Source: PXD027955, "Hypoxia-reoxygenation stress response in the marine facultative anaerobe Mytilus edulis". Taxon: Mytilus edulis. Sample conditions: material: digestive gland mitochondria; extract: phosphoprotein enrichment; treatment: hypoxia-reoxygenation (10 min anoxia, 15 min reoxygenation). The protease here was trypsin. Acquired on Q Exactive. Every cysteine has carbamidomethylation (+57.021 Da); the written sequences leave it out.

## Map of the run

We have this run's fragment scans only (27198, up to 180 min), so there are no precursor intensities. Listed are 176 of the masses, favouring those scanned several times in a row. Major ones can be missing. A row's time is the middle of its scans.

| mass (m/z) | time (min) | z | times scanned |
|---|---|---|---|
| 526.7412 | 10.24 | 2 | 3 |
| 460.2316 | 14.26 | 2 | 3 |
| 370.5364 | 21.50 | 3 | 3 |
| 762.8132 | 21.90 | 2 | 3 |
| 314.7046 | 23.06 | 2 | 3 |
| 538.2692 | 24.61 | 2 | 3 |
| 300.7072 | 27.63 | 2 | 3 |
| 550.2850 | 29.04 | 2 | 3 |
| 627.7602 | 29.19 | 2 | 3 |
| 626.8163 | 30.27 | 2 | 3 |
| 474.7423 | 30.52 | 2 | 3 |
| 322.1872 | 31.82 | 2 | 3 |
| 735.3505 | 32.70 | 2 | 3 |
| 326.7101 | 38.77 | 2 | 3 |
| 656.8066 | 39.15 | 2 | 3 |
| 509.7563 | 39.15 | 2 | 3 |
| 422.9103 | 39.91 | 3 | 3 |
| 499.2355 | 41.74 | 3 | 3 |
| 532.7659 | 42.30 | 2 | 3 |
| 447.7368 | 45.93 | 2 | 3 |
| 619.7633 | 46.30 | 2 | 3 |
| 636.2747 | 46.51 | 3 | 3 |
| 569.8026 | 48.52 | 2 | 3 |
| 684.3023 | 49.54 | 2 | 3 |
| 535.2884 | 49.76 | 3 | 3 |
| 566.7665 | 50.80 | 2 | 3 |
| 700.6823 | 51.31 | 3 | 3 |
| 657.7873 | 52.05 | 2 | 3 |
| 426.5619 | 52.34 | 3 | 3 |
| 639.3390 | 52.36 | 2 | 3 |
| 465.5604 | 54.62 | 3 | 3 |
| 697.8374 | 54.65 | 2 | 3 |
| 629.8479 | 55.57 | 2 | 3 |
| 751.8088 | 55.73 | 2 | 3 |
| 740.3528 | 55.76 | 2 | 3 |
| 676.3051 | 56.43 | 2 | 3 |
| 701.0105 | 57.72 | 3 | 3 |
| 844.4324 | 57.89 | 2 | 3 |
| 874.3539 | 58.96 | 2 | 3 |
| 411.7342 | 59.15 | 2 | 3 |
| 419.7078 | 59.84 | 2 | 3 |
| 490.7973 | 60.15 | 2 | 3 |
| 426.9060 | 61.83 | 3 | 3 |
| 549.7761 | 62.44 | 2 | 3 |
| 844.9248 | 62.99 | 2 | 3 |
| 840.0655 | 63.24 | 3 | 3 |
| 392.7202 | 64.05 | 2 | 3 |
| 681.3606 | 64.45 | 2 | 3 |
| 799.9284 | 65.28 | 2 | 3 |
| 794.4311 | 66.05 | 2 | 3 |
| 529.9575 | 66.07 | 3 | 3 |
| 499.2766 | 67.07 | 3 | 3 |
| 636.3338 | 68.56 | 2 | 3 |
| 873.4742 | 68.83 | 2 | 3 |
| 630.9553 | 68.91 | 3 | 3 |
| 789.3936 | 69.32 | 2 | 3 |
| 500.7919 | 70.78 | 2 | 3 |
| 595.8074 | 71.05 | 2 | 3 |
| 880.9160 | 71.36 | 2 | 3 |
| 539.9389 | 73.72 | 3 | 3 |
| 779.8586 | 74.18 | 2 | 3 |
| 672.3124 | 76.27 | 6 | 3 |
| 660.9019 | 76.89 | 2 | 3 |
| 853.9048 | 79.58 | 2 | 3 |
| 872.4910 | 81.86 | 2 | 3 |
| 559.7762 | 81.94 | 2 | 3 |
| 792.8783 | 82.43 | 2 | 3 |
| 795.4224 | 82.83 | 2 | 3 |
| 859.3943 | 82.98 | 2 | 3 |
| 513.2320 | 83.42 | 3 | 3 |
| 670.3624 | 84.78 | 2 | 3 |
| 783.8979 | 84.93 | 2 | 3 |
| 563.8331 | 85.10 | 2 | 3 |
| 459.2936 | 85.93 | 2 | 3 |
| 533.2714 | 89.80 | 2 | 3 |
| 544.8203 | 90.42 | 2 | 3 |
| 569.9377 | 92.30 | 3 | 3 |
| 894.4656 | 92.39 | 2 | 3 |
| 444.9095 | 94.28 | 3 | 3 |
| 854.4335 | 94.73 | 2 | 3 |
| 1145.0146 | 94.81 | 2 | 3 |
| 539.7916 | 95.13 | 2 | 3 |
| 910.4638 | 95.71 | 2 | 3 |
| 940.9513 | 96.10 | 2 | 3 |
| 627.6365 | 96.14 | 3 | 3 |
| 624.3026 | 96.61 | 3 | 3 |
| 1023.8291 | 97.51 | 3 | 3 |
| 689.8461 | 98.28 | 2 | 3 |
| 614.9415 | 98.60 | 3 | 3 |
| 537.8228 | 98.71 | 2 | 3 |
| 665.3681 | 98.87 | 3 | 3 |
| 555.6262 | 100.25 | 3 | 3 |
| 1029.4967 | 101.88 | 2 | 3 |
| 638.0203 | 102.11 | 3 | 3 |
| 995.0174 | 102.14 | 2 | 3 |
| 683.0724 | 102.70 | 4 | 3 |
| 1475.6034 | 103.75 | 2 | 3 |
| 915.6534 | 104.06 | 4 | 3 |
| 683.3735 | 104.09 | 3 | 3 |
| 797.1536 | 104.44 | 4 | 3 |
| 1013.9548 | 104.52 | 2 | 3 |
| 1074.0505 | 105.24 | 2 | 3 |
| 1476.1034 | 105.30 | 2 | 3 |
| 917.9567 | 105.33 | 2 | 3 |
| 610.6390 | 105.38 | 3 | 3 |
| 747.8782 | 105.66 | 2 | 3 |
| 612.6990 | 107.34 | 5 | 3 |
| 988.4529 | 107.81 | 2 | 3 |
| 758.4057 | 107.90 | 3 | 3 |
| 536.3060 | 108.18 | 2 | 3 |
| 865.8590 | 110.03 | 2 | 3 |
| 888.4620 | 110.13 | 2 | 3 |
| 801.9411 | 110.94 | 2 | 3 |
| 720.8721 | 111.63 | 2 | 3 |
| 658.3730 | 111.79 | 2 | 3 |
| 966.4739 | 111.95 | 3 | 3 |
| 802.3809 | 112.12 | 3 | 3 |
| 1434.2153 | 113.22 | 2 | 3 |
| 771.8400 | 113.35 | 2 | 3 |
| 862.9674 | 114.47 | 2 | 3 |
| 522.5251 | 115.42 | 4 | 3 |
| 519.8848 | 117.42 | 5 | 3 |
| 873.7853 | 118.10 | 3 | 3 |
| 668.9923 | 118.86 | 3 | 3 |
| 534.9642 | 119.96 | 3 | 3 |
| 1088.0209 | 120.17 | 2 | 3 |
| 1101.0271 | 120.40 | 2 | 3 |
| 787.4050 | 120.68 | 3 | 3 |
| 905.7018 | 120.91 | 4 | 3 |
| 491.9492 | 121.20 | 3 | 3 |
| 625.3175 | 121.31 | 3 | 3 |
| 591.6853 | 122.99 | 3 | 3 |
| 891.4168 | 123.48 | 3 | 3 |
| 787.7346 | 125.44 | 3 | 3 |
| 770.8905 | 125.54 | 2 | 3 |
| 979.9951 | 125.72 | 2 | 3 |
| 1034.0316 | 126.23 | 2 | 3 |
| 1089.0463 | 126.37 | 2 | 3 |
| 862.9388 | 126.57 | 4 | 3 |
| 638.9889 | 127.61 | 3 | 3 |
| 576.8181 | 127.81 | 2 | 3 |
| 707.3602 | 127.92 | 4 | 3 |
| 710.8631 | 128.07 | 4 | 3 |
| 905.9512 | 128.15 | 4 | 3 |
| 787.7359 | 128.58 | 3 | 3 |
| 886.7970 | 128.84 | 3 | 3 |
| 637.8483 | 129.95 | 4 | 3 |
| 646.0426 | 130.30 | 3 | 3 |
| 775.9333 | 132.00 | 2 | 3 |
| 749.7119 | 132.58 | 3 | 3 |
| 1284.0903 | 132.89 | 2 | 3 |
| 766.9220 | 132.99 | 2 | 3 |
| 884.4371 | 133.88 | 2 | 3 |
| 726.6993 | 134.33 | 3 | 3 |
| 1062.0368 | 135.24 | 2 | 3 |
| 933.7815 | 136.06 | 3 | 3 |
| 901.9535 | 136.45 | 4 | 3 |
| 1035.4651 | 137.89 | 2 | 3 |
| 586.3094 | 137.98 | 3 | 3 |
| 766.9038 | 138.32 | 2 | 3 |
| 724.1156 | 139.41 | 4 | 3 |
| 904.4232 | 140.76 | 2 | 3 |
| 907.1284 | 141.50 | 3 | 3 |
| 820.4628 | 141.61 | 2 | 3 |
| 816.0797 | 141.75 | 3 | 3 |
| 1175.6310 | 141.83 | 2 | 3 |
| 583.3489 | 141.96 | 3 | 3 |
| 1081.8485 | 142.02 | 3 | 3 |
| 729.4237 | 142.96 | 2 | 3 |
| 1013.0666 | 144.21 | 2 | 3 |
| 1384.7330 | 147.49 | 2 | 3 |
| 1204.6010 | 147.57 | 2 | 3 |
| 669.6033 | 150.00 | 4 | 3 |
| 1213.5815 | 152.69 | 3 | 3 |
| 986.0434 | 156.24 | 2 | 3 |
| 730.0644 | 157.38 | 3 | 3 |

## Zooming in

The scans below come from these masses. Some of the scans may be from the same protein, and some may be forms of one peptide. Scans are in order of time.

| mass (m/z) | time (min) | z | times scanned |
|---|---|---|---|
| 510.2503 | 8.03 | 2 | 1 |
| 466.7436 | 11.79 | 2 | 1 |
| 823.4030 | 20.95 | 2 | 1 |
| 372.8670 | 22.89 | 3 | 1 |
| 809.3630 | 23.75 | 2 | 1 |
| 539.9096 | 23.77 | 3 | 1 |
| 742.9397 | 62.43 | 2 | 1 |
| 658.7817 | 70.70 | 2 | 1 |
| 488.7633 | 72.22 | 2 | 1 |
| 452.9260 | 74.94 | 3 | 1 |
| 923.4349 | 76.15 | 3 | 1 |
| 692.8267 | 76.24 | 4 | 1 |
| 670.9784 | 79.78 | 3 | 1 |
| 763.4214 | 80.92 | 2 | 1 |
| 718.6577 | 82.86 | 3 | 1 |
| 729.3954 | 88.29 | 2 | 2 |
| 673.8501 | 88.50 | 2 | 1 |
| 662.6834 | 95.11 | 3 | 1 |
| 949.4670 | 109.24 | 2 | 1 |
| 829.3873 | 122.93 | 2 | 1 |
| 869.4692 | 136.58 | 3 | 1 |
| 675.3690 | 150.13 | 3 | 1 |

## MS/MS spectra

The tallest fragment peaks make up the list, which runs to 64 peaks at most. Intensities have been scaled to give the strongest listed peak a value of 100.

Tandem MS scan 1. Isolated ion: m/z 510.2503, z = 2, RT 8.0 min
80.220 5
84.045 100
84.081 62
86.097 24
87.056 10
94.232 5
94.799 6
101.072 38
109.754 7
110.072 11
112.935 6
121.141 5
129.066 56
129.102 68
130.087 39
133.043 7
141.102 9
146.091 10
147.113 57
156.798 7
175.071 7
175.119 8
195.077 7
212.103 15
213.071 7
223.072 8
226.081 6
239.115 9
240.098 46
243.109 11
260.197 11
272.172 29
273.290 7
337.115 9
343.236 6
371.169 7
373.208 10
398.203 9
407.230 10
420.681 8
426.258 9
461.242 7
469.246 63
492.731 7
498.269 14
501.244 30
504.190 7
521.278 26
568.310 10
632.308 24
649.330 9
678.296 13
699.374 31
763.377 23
Candidate: QQNQNM[Oxidation]LK [0.99]
Protein: Protein odr-4 homolog (MEDL_40987, A0A8S3TBL0)
Marked peaks: Imm-Q-NH3 = 84.045; y1-H2O = 129.102; Imm-K-NH3 = 84.081; y1 = 147.113; b2-NH3 = 240.098; y1-NH3 = 130.087; a1 = 101.072; y6-CH4SO = 699.374; parent-H2O²⁺ = 501.244; y4 = 521.278; Imm-L/I = 86.097; y5-NH3 = 632.308; y6 = 763.377; y2 = 260.197; Imm-N = 87.056; y3 = 407.230; b2-H2O = 239.115; y5 = 649.330; NQNM[Oxidation] internal = 504.190; b3 = 371.169; y3-CH4SO = 343.236

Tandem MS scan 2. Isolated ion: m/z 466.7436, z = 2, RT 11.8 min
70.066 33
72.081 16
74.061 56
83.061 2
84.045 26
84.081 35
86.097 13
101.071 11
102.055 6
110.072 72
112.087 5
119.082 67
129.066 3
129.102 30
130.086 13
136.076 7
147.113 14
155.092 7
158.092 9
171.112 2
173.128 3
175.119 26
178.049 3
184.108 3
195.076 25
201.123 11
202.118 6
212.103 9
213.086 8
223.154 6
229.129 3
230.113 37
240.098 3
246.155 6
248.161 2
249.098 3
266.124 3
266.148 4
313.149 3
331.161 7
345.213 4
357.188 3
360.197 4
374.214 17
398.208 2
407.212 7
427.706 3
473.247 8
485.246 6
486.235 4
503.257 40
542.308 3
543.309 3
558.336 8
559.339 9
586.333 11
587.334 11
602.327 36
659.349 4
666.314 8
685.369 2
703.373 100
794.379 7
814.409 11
Candidate: TQTVEQAR [0.99]
Protein: FLOT (MEDL_48705, A0A8S3TR37)
Marked peaks: y6 = 703.373; a1 = 74.061; y4 = 503.257; b2 = 230.113; y5 = 602.327; y1 = 175.119; Imm-E-H2O = 84.045; y3 = 374.214; Imm-V = 72.081; Imm-Q = 101.071; TV internal = 201.123; y7-NH3 = 814.409; y1-NH3 = 158.092; b2-H2O = 212.103; b2-NH3 = 213.086; y7-H2O²⁺ = 407.212; b3 = 331.161; a2 = 202.118; y4-H2O = 485.246; y2 = 246.155; Imm-E = 102.055; Imm-R-NH3 = 112.087; y4-NH3 = 486.235; b3-H2O = 313.149; TV-CO internal = 173.128; y3-NH3 = 357.188; y2-NH3 = 229.129; y6-H2O = 685.369

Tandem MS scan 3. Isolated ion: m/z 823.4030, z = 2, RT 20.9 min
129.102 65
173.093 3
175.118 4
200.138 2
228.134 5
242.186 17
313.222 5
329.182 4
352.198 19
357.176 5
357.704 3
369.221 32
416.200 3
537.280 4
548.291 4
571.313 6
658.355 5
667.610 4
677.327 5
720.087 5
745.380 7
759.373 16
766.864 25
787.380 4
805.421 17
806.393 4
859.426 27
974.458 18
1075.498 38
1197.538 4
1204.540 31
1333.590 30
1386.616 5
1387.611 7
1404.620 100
Candidate: IKAEETDNSSTTPPR [0.99]
Protein: SLC4A7 (MEDL_56183, A0A8S3UJN4)
Marked peaks: y13 = 1404.620; b10 = 1075.498; y3 = 369.221; y11 = 1204.540; y12 = 1333.590; y8 = 859.426; y14²⁺ = 766.864; y3-NH3 = 352.198; y9 = 974.458; b2 = 242.186; y7 = 745.380; y13-NH3 = 1387.611; b5 = 571.313; y6 = 658.355; y13-H2O = 1386.616; b3 = 313.222; b7 = 787.380; y1 = 175.118; KAE internal = 329.182; KA internal = 200.138

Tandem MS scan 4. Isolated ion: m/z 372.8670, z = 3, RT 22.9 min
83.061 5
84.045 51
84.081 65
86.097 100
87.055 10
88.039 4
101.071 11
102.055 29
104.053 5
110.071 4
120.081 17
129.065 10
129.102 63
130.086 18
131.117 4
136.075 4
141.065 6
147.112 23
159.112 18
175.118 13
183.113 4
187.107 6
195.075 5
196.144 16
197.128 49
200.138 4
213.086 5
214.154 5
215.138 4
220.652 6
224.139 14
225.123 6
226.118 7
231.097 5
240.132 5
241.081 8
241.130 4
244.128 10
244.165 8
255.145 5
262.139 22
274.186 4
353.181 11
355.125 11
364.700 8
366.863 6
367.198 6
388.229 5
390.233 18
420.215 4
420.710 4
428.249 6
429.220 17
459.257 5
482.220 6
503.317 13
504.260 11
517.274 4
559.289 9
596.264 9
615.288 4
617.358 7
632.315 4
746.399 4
Candidate: QLEENLKDK [0.99]
Protein: SLC4A7 (MEDL_56183, A0A8S3UJN4)
Marked peaks: Imm-L/I = 86.097; Imm-K-NH3 = 84.081; y1-H2O = 129.102; Imm-E-H2O = 84.045; Imm-E = 102.055; y1 = 147.112; y2 = 262.139; y1-NH3 = 130.086; y3 = 390.233; y7-H2O²⁺ = 429.220; b2-H2O = 224.139; y4 = 503.317; a1 = 101.071; b3-H2O = 353.181; Imm-N = 87.055; y2-H2O = 244.128; b5-H2O = 596.264; y6-H2O²⁺ = 364.700; y5 = 617.358; parent-H2O³⁺+i = 367.198; y3-NH3²⁺ = 187.107; b4-H2O = 482.220; b2-NH3 = 225.123; parent-H2O³⁺ = 366.863; a2 = 214.154; Imm-D = 88.039; y6 = 746.399

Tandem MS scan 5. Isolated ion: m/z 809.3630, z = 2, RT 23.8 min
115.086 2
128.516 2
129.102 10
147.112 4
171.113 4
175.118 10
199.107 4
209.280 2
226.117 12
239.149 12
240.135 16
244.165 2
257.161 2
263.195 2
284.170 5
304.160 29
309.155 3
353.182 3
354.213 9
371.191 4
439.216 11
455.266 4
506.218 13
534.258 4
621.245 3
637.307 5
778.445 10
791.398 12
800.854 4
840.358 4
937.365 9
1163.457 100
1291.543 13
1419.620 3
Candidate: TPQKPENMADSDER [0.99]
Protein: Protein odr-4 homolog (MEDL_40987, A0A8S3TBL0)
Marked peaks: y10 = 1163.457; y2 = 304.160; y11 = 1291.543; y4 = 506.218; PQ internal = 226.117; y1 = 175.118; y8 = 937.365; PQK internal = 354.213; a2 = 171.113; b2 = 199.107; parent-NH3²⁺ = 800.854; y12 = 1419.620; b3-H2O = 309.155; y5 = 621.245; QK internal = 257.161

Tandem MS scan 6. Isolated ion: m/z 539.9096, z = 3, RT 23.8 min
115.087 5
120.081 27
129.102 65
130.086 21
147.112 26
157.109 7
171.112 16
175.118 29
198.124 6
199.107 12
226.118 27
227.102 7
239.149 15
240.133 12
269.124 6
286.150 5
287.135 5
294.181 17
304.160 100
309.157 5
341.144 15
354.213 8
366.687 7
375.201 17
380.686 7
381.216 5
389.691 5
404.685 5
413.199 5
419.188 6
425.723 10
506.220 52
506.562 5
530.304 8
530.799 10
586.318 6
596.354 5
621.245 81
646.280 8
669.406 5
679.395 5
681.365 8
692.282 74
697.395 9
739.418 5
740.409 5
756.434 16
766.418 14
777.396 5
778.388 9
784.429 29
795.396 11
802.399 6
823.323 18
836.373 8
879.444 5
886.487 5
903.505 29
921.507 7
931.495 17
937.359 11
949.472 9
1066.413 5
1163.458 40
Same neutral mass as scan 5, at another charge and at about the same time. The peaks in common include scan 5's b2, y1, y2, y4, y5, y8 and y10.
Candidate: TPQKPENMADSDER [0.99]
Protein: Protein odr-4 homolog (MEDL_40987, A0A8S3TBL0)
Marked peaks: y2 = 304.160; y5 = 621.245; y6 = 692.282; y4 = 506.220; y10 = 1163.458; y1 = 175.118; PQ internal = 226.118; y7 = 823.323; a2 = 171.112; PEN internal = 341.144; b2 = 199.107; b7 = 795.396; y8 = 937.359; y11²⁺ = 646.280; PQK internal = 354.213; y1-H2O = 157.109; PE internal = 227.102; y3 = 419.188; PQ-CO internal = 198.124; b3-H2O = 309.157; b7-NH3²⁺ = 389.691; y9 = 1066.413; y2-NH3 = 287.135; y2-H2O = 286.150

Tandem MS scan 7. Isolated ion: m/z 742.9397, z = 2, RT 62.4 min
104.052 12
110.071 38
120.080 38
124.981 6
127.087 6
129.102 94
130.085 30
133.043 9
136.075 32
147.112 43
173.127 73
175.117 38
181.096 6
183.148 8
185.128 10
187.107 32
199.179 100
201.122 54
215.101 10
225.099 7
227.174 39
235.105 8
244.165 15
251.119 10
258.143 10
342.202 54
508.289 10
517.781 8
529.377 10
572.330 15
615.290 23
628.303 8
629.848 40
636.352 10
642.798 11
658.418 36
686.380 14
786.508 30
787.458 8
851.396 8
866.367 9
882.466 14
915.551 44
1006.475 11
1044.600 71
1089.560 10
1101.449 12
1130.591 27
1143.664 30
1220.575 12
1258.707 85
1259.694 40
Candidate: LIDVEEKEILRK [0.99]
Protein: FLOT (MEDL_48705, A0A8S3TR37)
Marked peaks: a2 = 199.179; y1-H2O = 129.102; y10 = 1258.707; y8 = 1044.600; b3 = 342.202; y7 = 915.551; y1 = 147.112; y10²⁺ = 629.848; b2 = 227.174; y5 = 658.418; DV-CO internal = 187.107; y6 = 786.508; y9 = 1143.664; y1-NH3 = 130.085; y9²⁺ = 572.330; y11²⁺ = 686.380; EK internal = 258.143; y4 = 529.377; DV internal = 215.101

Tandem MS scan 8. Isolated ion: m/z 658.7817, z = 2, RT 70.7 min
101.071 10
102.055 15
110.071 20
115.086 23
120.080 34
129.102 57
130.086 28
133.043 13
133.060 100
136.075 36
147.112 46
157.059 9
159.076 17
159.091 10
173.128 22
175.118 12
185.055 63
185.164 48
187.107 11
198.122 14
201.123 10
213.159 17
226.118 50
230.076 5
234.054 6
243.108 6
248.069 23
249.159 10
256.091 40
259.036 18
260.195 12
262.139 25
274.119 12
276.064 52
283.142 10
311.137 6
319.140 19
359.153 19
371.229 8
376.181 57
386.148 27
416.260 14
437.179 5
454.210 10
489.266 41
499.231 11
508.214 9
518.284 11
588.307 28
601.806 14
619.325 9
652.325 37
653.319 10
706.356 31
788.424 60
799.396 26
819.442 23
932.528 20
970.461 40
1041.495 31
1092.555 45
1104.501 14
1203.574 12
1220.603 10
Candidate: DCAGNFYINDK [0.99]
Protein: Multifunctional fusion protein (MEDL_18359, A0A8S3R7Q7)
Marked peaks: y3 = 376.181; y1-H2O = 129.102; b2 = 276.064; y1 = 147.112; y4 = 489.266; y8 = 970.461; y5 = 652.325; Imm-Y = 136.075; Imm-F = 120.080; y9 = 1041.495; y1-NH3 = 130.086; y6 = 799.396; y2 = 262.139; a2 = 248.069; y3-NH3 = 359.153; GNF internal = 319.140; Imm-C(cam) = 133.043; AGN internal = 243.108

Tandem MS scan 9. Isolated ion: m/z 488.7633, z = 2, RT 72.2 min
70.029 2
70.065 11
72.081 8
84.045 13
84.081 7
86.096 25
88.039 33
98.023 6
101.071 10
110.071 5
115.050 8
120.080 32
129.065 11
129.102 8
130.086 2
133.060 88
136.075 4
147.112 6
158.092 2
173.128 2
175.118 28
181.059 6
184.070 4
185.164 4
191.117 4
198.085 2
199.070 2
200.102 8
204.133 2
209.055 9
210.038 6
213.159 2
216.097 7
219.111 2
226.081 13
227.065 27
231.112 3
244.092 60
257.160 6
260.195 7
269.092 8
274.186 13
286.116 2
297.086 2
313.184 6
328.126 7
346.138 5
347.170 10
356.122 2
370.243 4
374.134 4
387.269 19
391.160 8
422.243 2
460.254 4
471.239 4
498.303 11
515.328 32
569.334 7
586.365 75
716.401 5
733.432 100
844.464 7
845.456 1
Candidate: DQFAQLVR [0.99]
Protein: FLOT (MEDL_48705, A0A8S3TR37)
Marked peaks: y6 = 733.432; y5 = 586.365; b2 = 244.092; a1 = 88.039; y4 = 515.328; Imm-F = 120.080; y1 = 175.118; b2-NH3 = 227.065; Imm-L/I = 86.096; y3 = 387.269; y2 = 274.186; Imm-Q-NH3 = 84.045; b2-H2O = 226.081; y4-NH3 = 498.303; Imm-Q = 101.071; QFA internal = 347.170; Imm-V = 72.081; AQ internal = 200.102; b3 = 391.160; y7-NH3 = 844.464; y5-NH3 = 569.334; a2 = 216.097; AQL internal = 313.184; y2-NH3 = 257.160; y6-NH3 = 716.401; FA-CO internal = 191.117; y3-NH3 = 370.243; LV-CO internal = 185.164; FAQL internal = 460.254; b3-NH3 = 374.134; FA internal = 219.111; LV internal = 213.159; y1-NH3 = 158.092

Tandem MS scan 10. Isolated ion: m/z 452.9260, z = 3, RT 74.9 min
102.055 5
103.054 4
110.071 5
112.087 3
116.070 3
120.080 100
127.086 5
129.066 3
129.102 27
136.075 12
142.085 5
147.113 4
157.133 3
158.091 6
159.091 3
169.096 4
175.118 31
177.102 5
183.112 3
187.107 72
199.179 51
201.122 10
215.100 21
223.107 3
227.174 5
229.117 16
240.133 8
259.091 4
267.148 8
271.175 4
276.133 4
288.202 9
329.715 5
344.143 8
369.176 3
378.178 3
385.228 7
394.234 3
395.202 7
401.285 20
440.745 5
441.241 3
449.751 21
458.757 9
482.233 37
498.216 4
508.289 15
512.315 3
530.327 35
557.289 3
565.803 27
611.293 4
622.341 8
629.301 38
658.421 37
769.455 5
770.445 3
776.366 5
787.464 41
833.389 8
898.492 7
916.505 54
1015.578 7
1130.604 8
Relative to scan 7, this peptide measures about 128.11 Da lighter. The peaks in common include scan 7's b2. Moved by the same mass, divided by the ion's charge: that scan's y8 to 916.505 (y7 here), y9 to 1015.578 (y8 here), y10 to 1130.604 (y9 here), y10²⁺ to 565.803 (y9²⁺ here).
Candidate: LIDVEEKEILR [0.90]
Protein: FLOT (MEDL_48705, A0A8S3TR37)
Marked peaks: DV-CO internal = 187.107; y7 = 916.505; a2 = 199.179; y6 = 787.464; y5 = 658.421; y4 = 530.327; y1 = 175.118; y9²⁺ = 565.803; y7-H2O²⁺ = 449.751; DV internal = 215.100; y3 = 401.285; ID internal = 229.117; y8²⁺ = 508.289; ID-CO internal = 201.122; y2 = 288.202; y7²⁺ = 458.757; y10²⁺ = 622.341; y9 = 1130.604; DVE internal = 344.143; y8 = 1015.578; y6-H2O²⁺ = 385.228; y7-H2O = 898.492; y1-NH3 = 158.091; b2 = 227.174; Imm-E = 102.055; y6-H2O = 769.455; y5²⁺ = 329.715; EE internal = 259.091; y2-NH3 = 271.175; y4-H2O = 512.315; Imm-R-NH3 = 112.087; y6²⁺ = 394.234; y9-NH3²⁺ = 557.289

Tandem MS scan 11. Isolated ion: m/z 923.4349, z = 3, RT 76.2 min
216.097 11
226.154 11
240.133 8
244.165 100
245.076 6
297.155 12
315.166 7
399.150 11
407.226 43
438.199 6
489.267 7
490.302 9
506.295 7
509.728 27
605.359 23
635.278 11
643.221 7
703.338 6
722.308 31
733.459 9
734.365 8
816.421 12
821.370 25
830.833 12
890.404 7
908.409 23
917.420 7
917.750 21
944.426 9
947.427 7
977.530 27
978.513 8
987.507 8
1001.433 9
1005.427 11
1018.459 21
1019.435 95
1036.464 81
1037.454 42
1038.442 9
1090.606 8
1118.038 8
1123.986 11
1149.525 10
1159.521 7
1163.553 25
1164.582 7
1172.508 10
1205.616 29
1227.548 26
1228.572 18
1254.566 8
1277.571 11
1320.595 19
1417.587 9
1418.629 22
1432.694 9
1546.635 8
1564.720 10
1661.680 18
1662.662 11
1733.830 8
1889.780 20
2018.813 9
Candidate: QSVSAERYDPADDEDLDEKVVYPK [0.99]
Protein: PRKAR (MEDL_1603, A0A8S3PWV4)
Marked peaks: y2 = 244.165; b9-NH3 = 1019.435; b9 = 1036.464; y3 = 407.226; b9-H2O²⁺ = 509.728; y8 = 977.530; y21²⁺ = 1227.548; y5 = 605.359; parent-NH3³⁺ = 917.750; b9-H2O = 1018.459; b17-NH3 = 1889.780; y23²⁺ = 1320.595; b15-H2O²⁺ = 830.833; b3-H2O = 297.155; y2-H2O = 226.154; b2 = 216.097; DPAD internal = 399.150; y13 = 1564.720; KVVY internal = 490.302; b18-NH3 = 2018.813; b13-NH3 = 1417.587; y12-NH3 = 1432.694; y6 = 733.459; y9 = 1090.606; b22-NH3²⁺ = 1254.566; b14-NH3 = 1546.635; PADDED internal = 643.221; parent-H2O³⁺ = 917.420; b3 = 315.166; y4 = 506.295; y8²⁺ = 489.267; DE internal = 245.076

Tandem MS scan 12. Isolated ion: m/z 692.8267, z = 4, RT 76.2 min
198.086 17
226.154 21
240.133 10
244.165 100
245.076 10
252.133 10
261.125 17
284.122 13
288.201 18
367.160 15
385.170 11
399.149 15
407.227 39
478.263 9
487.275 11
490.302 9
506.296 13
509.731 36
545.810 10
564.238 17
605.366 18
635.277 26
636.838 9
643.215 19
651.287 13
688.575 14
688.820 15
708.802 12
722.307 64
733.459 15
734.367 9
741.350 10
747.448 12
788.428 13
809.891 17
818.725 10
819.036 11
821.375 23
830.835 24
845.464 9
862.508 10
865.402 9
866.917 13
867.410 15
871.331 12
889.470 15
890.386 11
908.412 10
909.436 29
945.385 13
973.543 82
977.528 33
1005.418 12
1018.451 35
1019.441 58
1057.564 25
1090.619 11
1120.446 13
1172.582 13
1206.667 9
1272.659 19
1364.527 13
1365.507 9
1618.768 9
The same neutral mass as scan 11, in a different charge state and at about the same time. The peaks in common include scan 11's y2, y3, y4, y5, y6, y8 and y9.
Candidate: QSVSAERYDPADDEDLDEKVVYPK [0.90]
Protein: PRKAR (MEDL_1603, A0A8S3PWV4)
Marked peaks: y2 = 244.165; b9-NH3 = 1019.441; y3 = 407.227; b9-H2O²⁺ = 509.731; b9-H2O = 1018.451; y8 = 977.528; b15-H2O²⁺ = 830.835; y2-H2O = 226.154; PADDED internal = 643.215; y5 = 605.366; ERYD internal = 564.238; YP internal = 261.125; b2-H2O = 198.086; DPAD internal = 399.149; parent-NH3⁴⁺+i = 688.820; y6 = 733.459; parent-NH3⁴⁺ = 688.575; y4 = 506.296; b17-NH3²⁺ = 945.385; y15²⁺ = 866.917; DPA internal = 284.122; b12-H2O²⁺ = 651.287; b13-H2O²⁺ = 708.802; b4-NH3 = 385.170; y9 = 1090.619; y7 = 862.508; DE internal = 245.076; y9²⁺ = 545.810; b7-NH3 = 741.350; KVVY internal = 490.302

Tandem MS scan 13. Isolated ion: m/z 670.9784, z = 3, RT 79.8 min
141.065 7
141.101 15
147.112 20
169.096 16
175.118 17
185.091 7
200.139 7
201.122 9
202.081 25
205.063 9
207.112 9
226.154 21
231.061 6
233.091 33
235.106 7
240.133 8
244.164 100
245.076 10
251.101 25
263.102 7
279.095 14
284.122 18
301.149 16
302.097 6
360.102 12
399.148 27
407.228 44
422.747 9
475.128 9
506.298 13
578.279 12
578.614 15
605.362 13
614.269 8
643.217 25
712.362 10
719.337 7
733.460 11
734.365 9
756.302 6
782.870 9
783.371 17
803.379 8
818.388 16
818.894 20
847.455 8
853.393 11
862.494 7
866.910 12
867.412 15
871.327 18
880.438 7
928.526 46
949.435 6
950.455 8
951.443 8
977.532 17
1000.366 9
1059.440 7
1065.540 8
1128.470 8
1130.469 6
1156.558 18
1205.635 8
Compared with scan 12, this peptide measures about 757.36 Da lighter. Recurring here: scan 12's y2, y3, y4, y5, y6, y7, y8 and y15²⁺.
Candidate: YDPADDEDLDEKVVYPK [0.99]
Protein: PRKAR (MEDL_1603, A0A8S3PWV4)
Marked peaks: y2 = 244.164; y3 = 407.228; DPAD internal = 399.148; PADDED internal = 643.217; a2 = 251.101; y2-H2O = 226.154; y14²⁺+i = 818.894; y1 = 147.112; DPA internal = 284.122; y8 = 977.532; y14²⁺ = 818.388; y15²⁺+i = 867.412; y15³⁺+i = 578.614; b2 = 279.095; y5 = 605.362; y4 = 506.298; y15³⁺ = 578.279; y15²⁺ = 866.910; DDE internal = 360.102; y6 = 733.460; y7-H2O²⁺ = 422.747; DDED internal = 475.128; y13²⁺ = 782.870; y10 = 1205.635; y7 = 862.494; ADD internal = 302.097

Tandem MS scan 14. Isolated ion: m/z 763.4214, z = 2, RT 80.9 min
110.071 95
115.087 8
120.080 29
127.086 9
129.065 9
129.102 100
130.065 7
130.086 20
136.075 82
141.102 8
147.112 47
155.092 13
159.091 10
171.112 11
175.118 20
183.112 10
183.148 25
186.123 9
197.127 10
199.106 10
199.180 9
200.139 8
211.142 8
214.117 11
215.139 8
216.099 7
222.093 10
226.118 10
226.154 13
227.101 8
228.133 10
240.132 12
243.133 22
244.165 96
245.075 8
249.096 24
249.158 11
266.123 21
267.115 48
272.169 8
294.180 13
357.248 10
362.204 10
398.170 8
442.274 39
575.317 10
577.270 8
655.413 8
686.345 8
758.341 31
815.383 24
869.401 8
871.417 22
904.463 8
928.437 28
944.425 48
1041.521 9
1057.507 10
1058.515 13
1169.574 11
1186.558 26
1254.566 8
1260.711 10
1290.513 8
Candidate: HQETVYIGLQLPK [0.99]
Protein: SLC4A7 (MEDL_56183, A0A8S3UJN4)
Marked peaks: y1-H2O = 129.102; y2 = 244.165; Imm-H = 110.071; Imm-Y = 136.075; y1 = 147.112; b6 = 758.341; b8 = 928.437; LP-CO internal = 183.148; b2-NH3 = 249.096; b7 = 871.417; b2 = 266.123; y1-NH3 = 130.086; y2-H2O = 226.154; b10 = 1169.574; IG internal = 171.112; y3 = 357.248; y11 = 1260.711; b9 = 1041.521; LP internal = 211.142; y6 = 655.413; b5-H2O = 577.270

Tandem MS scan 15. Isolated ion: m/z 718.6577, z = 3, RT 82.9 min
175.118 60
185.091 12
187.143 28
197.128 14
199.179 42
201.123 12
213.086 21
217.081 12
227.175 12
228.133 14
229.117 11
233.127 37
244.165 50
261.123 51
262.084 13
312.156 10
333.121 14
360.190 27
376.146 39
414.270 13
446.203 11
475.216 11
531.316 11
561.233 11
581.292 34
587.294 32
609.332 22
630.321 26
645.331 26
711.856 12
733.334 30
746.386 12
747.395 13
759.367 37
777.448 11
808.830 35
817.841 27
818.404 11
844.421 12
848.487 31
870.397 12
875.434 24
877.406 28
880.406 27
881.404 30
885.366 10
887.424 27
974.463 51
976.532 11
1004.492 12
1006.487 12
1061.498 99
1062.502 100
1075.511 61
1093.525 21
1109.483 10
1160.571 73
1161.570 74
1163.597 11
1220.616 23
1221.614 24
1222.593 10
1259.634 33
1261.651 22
Candidate: NM[Oxidation]AIDMGSEITSQNNQLDR picked at isotope +1 [0.99]
Protein: Synaptosomal-associated protein (MEDL_64888, A0A8S3VAL0)
Marked peaks: y9 = 1075.511; y1 = 175.118; y8 = 974.463; y6 = 759.367; y7 = 887.424; y5 = 645.331; b3 = 333.121; b2 = 262.084; y7-NH3 = 870.397; b5 = 561.233; b4 = 446.203

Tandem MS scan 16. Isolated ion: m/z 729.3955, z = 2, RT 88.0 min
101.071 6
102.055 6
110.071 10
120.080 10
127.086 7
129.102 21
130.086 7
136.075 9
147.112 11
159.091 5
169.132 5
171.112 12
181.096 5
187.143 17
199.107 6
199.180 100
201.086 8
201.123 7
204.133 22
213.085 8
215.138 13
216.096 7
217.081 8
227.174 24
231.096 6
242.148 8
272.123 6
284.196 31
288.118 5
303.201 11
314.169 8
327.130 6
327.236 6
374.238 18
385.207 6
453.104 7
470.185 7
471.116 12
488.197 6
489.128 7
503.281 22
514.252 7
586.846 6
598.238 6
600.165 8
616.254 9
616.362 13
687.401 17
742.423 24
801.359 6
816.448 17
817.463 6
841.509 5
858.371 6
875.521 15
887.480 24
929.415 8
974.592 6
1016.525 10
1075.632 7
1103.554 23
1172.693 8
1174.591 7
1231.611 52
Candidate: LIGASEAEAIEAVGK [0.99]
Protein: a variant or close relative of FLOT (MEDL_48705, A0A8S3TR37)
Marked peaks: a2 = 199.180; y13 = 1231.611; b3 = 284.196; y9 = 887.480; b2 = 227.174; y11 = 1103.554; y5 = 503.281; y2 = 204.133; y1-H2O = 129.102; y4 = 374.238; y7 = 687.401; y8 = 816.448; y6 = 616.362; IG internal = 171.112; y1 = 147.112; y3 = 303.201; y10 = 1016.525; SE internal = 217.081; EAI internal = 314.169; EA internal = 201.086; IGA internal = 242.148; y1-NH3 = 130.086; GAS internal = 216.096; y12 = 1174.591; Imm-E = 102.055; AEA internal = 272.123; AEAI internal = 385.207; ASE internal = 288.118

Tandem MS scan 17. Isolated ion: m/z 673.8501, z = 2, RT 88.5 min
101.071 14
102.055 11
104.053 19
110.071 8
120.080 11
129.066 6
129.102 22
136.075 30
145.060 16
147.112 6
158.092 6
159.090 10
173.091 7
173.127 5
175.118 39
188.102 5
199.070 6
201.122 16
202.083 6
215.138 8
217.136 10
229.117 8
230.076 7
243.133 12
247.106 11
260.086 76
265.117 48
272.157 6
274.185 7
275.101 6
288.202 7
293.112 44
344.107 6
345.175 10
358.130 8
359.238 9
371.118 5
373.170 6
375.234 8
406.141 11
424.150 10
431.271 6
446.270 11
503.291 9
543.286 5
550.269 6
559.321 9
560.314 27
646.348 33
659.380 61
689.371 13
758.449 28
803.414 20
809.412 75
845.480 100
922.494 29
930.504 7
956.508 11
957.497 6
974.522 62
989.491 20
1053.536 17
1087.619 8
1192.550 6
Candidate: SGDLESVVNGTIR [0.99]
Protein: Multifunctional fusion protein (MEDL_18359, A0A8S3R7Q7)
Marked peaks: y8 = 845.480; b3 = 260.086; y9 = 974.522; y6 = 659.380; y1 = 175.118; y7 = 758.449; y5 = 560.314; DL-CO internal = 201.122; b2 = 145.060; LE internal = 243.133; y4 = 446.270; Imm-E = 102.055; y9-H2O = 956.508; a4 = 345.175; TI internal = 215.138; DL internal = 229.117; y2 = 288.202; GTI internal = 272.157; y1-NH3 = 158.092; b4 = 373.170; y9-NH3 = 957.497; y5-NH3 = 543.286

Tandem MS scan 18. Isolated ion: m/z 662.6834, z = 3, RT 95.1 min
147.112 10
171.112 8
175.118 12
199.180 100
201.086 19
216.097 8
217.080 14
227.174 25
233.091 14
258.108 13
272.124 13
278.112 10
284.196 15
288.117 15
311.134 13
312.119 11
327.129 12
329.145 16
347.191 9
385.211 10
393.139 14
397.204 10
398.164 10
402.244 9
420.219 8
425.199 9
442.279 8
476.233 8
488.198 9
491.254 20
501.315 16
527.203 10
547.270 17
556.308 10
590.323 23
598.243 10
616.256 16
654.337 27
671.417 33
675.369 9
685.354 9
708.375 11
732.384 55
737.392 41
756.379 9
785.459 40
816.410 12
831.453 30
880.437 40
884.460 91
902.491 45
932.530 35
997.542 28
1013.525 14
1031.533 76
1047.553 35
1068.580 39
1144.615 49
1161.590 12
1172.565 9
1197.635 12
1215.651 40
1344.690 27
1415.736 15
Against scan 16, this peptide measures about 528.25 Da heavier. Shared peaks include that scan's b2, b3 and y1. Shifted by that mass: that scan's y2 to 732.384 (y7 here), y3 to 831.453 (y8 here), y4 to 902.491 (y9 here), y5 to 1031.533 (y10 here), y6 to 1144.615 (y11 here).
Candidate: LIGASEAEAIEAVGKAEAEK [0.99]
Protein: a variant or close relative of FLOT (MEDL_48705, A0A8S3TR37)
Marked peaks: a2 = 199.180; y10 = 1031.533; y7 = 732.384; y11 = 1144.615; y9 = 902.491; y18²⁺ = 880.437; y12 = 1215.651; y8 = 831.453; y13 = 1344.690; b2 = 227.174; EA internal = 201.086; y5 = 547.270; b3 = 284.196; y14 = 1415.736; ASE internal = 288.117; SE internal = 217.080; y10-H2O = 1013.525; AEA internal = 272.124; y16²⁺ = 816.410; y12-H2O = 1197.635; y14²⁺ = 708.375; y1 = 147.112; y3 = 347.191; y6 = 675.369; IG internal = 171.112; GAS internal = 216.097; y4 = 476.233
Probably co-isolated: QEAIFFVAGTSR (2+), giving y1 = 175.118; b2 = 258.108; b3 = 329.145; y4 = 420.219; y5 = 491.254; y6 = 590.323; y7 = 737.392; y8 = 884.460; y9 = 997.542; y10 = 1068.580

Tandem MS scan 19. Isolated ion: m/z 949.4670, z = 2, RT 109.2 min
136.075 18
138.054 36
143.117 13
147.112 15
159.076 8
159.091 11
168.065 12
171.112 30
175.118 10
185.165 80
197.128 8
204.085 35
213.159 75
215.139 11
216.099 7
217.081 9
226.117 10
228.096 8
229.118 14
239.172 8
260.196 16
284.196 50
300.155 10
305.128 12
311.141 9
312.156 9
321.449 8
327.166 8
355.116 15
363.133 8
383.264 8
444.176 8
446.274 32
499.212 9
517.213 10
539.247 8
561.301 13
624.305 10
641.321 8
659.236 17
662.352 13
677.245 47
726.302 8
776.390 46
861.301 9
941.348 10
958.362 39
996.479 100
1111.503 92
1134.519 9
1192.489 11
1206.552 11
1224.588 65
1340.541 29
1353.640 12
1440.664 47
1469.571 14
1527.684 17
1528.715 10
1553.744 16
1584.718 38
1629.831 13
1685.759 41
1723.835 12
Candidate: VLTGSSELDGYNTDWLK [0.90]
Protein: D-2-hydroxyglutarate dehydrogenase, mitochondrial (MEDL_62407, A0A8S3V789)
Marked peaks: y8 = 996.479; y9 = 1111.503; a2 = 185.165; b2 = 213.159; y10 = 1224.588; y12 = 1440.664; y6 = 776.390; y15 = 1685.759; y14 = 1584.718; y3 = 446.274; Imm-Y = 136.075; y13 = 1527.684; y2 = 260.196; y1 = 147.112; LD internal = 229.118; y4 = 561.301; y5 = 662.352; y11 = 1353.640; LT internal = 215.139; Imm-W = 159.091; SE internal = 217.081; TG internal = 159.076; LT-H2O internal = 197.128; NT internal = 216.099

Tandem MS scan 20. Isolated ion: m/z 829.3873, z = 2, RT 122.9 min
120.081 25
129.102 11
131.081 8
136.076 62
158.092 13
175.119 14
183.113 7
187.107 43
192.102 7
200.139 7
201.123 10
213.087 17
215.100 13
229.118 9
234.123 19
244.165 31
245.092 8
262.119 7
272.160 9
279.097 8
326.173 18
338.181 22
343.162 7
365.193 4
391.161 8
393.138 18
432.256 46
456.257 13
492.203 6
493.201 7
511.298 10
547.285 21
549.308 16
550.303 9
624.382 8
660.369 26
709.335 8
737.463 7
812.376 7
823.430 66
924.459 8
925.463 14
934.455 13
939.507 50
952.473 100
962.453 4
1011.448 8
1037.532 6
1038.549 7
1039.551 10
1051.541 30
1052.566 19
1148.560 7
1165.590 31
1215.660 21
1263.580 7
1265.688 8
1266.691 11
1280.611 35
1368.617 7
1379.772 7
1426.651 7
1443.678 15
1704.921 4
Candidate: DVYDNVEYLDSLGR [0.99]
Protein: a variant or close relative of FLOT (MEDL_48705, A0A8S3TR37)
Marked peaks: y8 = 952.473; y7 = 823.430; Imm-Y = 136.076; y4 = 432.256; a2 = 187.107; y11 = 1280.611; y10 = 1165.590; y9 = 1051.541; y6 = 660.369; y5 = 547.285; YDN internal = 393.138; y12 = 1443.678; y1 = 175.119; y1-NH3 = 158.092; b2 = 215.100; y8-H2O = 934.455; SL internal = 201.123; VE internal = 229.118; YD internal = 279.097; y11-NH3 = 1263.580; NVE internal = 343.162; b12 = 1426.651; SL-H2O internal = 183.113; y10-NH3 = 1148.560

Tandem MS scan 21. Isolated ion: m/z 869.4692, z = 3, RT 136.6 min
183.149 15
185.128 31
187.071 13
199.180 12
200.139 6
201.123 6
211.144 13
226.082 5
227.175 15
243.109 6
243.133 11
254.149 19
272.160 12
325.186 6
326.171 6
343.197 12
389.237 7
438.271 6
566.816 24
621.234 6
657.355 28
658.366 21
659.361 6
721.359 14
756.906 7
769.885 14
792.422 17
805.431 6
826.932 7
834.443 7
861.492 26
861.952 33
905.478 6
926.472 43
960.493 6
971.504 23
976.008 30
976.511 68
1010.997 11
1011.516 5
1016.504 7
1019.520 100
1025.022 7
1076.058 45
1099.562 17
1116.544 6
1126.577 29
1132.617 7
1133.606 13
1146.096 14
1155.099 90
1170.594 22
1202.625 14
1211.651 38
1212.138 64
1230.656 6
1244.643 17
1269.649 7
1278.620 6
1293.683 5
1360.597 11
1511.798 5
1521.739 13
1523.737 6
Candidate: AILGTLSVEAIYQDRDQFAQLVR [0.99]
Protein: FLOT (MEDL_48705, A0A8S3TR37)
Marked peaks: y17²⁺ = 1019.520; y20²⁺ = 1155.099; y8 = 976.511; y18²⁺ = 1076.058; y15²⁺ = 926.472; y21²⁺ = 1211.651; y14²⁺ = 861.952; b2 = 185.128; y16²⁺ = 976.008; y19²⁺ = 1126.577; y7 = 861.492; y9²⁺ = 566.816; LGT-H2O internal = 254.149; IL internal = 227.175; y20-H2O²⁺ = 1146.096; y12²⁺ = 769.885; y21-H2O²⁺ = 1202.625; y12-NH3 = 1521.739; LGT internal = 272.160; IL-CO internal = 199.180; y17-NH3²⁺ = 1010.997; y9 = 1132.617; b5-H2O = 438.271; LS internal = 201.123

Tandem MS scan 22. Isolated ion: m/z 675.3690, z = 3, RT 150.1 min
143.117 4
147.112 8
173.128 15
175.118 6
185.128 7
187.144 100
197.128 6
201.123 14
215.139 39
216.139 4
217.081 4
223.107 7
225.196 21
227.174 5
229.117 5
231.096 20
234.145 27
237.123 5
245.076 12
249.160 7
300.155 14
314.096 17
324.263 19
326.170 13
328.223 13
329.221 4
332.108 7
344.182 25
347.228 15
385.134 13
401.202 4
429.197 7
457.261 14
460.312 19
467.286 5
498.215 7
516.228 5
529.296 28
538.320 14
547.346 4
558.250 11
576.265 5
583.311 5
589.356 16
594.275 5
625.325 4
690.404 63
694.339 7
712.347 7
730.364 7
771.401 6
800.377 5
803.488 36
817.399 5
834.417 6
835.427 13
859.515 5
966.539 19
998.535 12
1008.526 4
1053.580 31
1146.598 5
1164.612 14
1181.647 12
Candidate: TILADESIQSYITELLSK [0.90]
Protein: Protein odr-4 homolog (MEDL_40987, A0A8S3TBL0)
Marked peaks: a2 = 187.144; y6 = 690.404; b2 = 215.139; y7 = 803.488; y9 = 1053.580; y2 = 234.145; ITE internal = 344.182; TE internal = 231.096; y8 = 966.539; y4 = 460.312; DES-H2O internal = 314.096; y5 = 589.356; SI-CO internal = 173.128; y3 = 347.228; SI internal = 201.123; LAD internal = 300.155; y10-NH3 = 1164.612; ITE-H2O internal = 326.170; b3 = 328.223; DE internal = 245.076; y10 = 1181.647; y1 = 147.112; b7 = 730.364; LA internal = 185.128; LADE internal = 429.197; b7-H2O = 712.347; DES internal = 332.108; b2-H2O = 197.128; IL internal = 227.174; ES internal = 217.081; y3-H2O = 329.221; b6-H2O = 625.325

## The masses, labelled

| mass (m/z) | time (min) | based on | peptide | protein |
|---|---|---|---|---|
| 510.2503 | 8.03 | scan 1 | QQNQNM[Oxidation]LK | Protein odr-4 homolog (A0A8S3TBL0) |
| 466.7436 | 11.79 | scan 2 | TQTVEQAR | FLOT (A0A8S3TR37) |
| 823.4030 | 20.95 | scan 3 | IKAEETDNSSTTPPR | SLC4A7 (A0A8S3UJN4) |
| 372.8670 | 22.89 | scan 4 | QLEENLKDK | SLC4A7 (A0A8S3UJN4) |
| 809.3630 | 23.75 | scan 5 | TPQKPENMADSDER | Protein odr-4 homolog (A0A8S3TBL0) |
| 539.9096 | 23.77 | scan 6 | TPQKPENMADSDER | Protein odr-4 homolog (A0A8S3TBL0) |
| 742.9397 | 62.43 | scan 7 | LIDVEEKEILRK | FLOT (A0A8S3TR37) |
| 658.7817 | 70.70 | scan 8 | DCAGNFYINDK | Multifunctional fusion protein (A0A8S3R7Q7) |
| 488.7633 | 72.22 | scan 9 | DQFAQLVR | FLOT (A0A8S3TR37) |
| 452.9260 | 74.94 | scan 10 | LIDVEEKEILR | FLOT (A0A8S3TR37) |
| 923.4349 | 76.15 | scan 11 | QSVSAERYDPADDEDLDEKVVYPK | PRKAR (A0A8S3PWV4) |
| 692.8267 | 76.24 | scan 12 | QSVSAERYDPADDEDLDEKVVYPK | PRKAR (A0A8S3PWV4) |
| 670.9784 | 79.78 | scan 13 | YDPADDEDLDEKVVYPK | PRKAR (A0A8S3PWV4) |
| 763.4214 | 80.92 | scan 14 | HQETVYIGLQLPK | SLC4A7 (A0A8S3UJN4) |
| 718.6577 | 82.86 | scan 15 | NM[Oxidation]AIDMGSEITSQNNQLDR picked at isotope +1 | Synaptosomal-associated protein (A0A8S3VAL0) |
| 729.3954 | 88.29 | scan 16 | LIGASEAEAIEAVGK | a variant or close relative of FLOT (A0A8S3TR37) |
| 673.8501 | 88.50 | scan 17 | SGDLESVVNGTIR | Multifunctional fusion protein (A0A8S3R7Q7) |
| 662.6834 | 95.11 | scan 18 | LIGASEAEAIEAVGKAEAEK | a variant or close relative of FLOT (A0A8S3TR37) |
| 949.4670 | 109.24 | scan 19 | VLTGSSELDGYNTDWLK | D-2-hydroxyglutarate dehydrogenase, mitochondrial (A0A8S3V789) |
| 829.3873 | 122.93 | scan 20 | DVYDNVEYLDSLGR | a variant or close relative of FLOT (A0A8S3TR37) |
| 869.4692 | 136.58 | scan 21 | AILGTLSVEAIYQDRDQFAQLVR | FLOT (A0A8S3TR37) |
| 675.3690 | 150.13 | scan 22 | TILADESIQSYITELLSK | Protein odr-4 homolog (A0A8S3TBL0) |

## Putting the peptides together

- Scans 1, 5, 6 and 22: 3 peptides of Protein odr-4 homolog (MEDL_40987, A0A8S3TBL0). These scans cover residues 4-21, 68-81 and 202-209 of its 454 residues.
- Scans 2, 7, 9, 10, 16, 18, 20 and 21: 8 peptides of FLOT (MEDL_48705, A0A8S3TR37) or of its close relatives.
- Scans 3, 4 and 14: 3 peptides of SLC4A7 (MEDL_56183, A0A8S3UJN4). These scans cover residues 35-47, 68-82 and 189-197 of its 298 residues.
- Scans 8 and 17: 2 peptides of Multifunctional fusion protein (MEDL_18359, A0A8S3R7Q7). These scans cover residues 334-346 and 506-516 of its 570 residues.
- Scans 11, 12 and 13: 2 peptides of PRKAR (MEDL_1603, A0A8S3PWV4). These scans cover residues 170-193 of its 998 residues.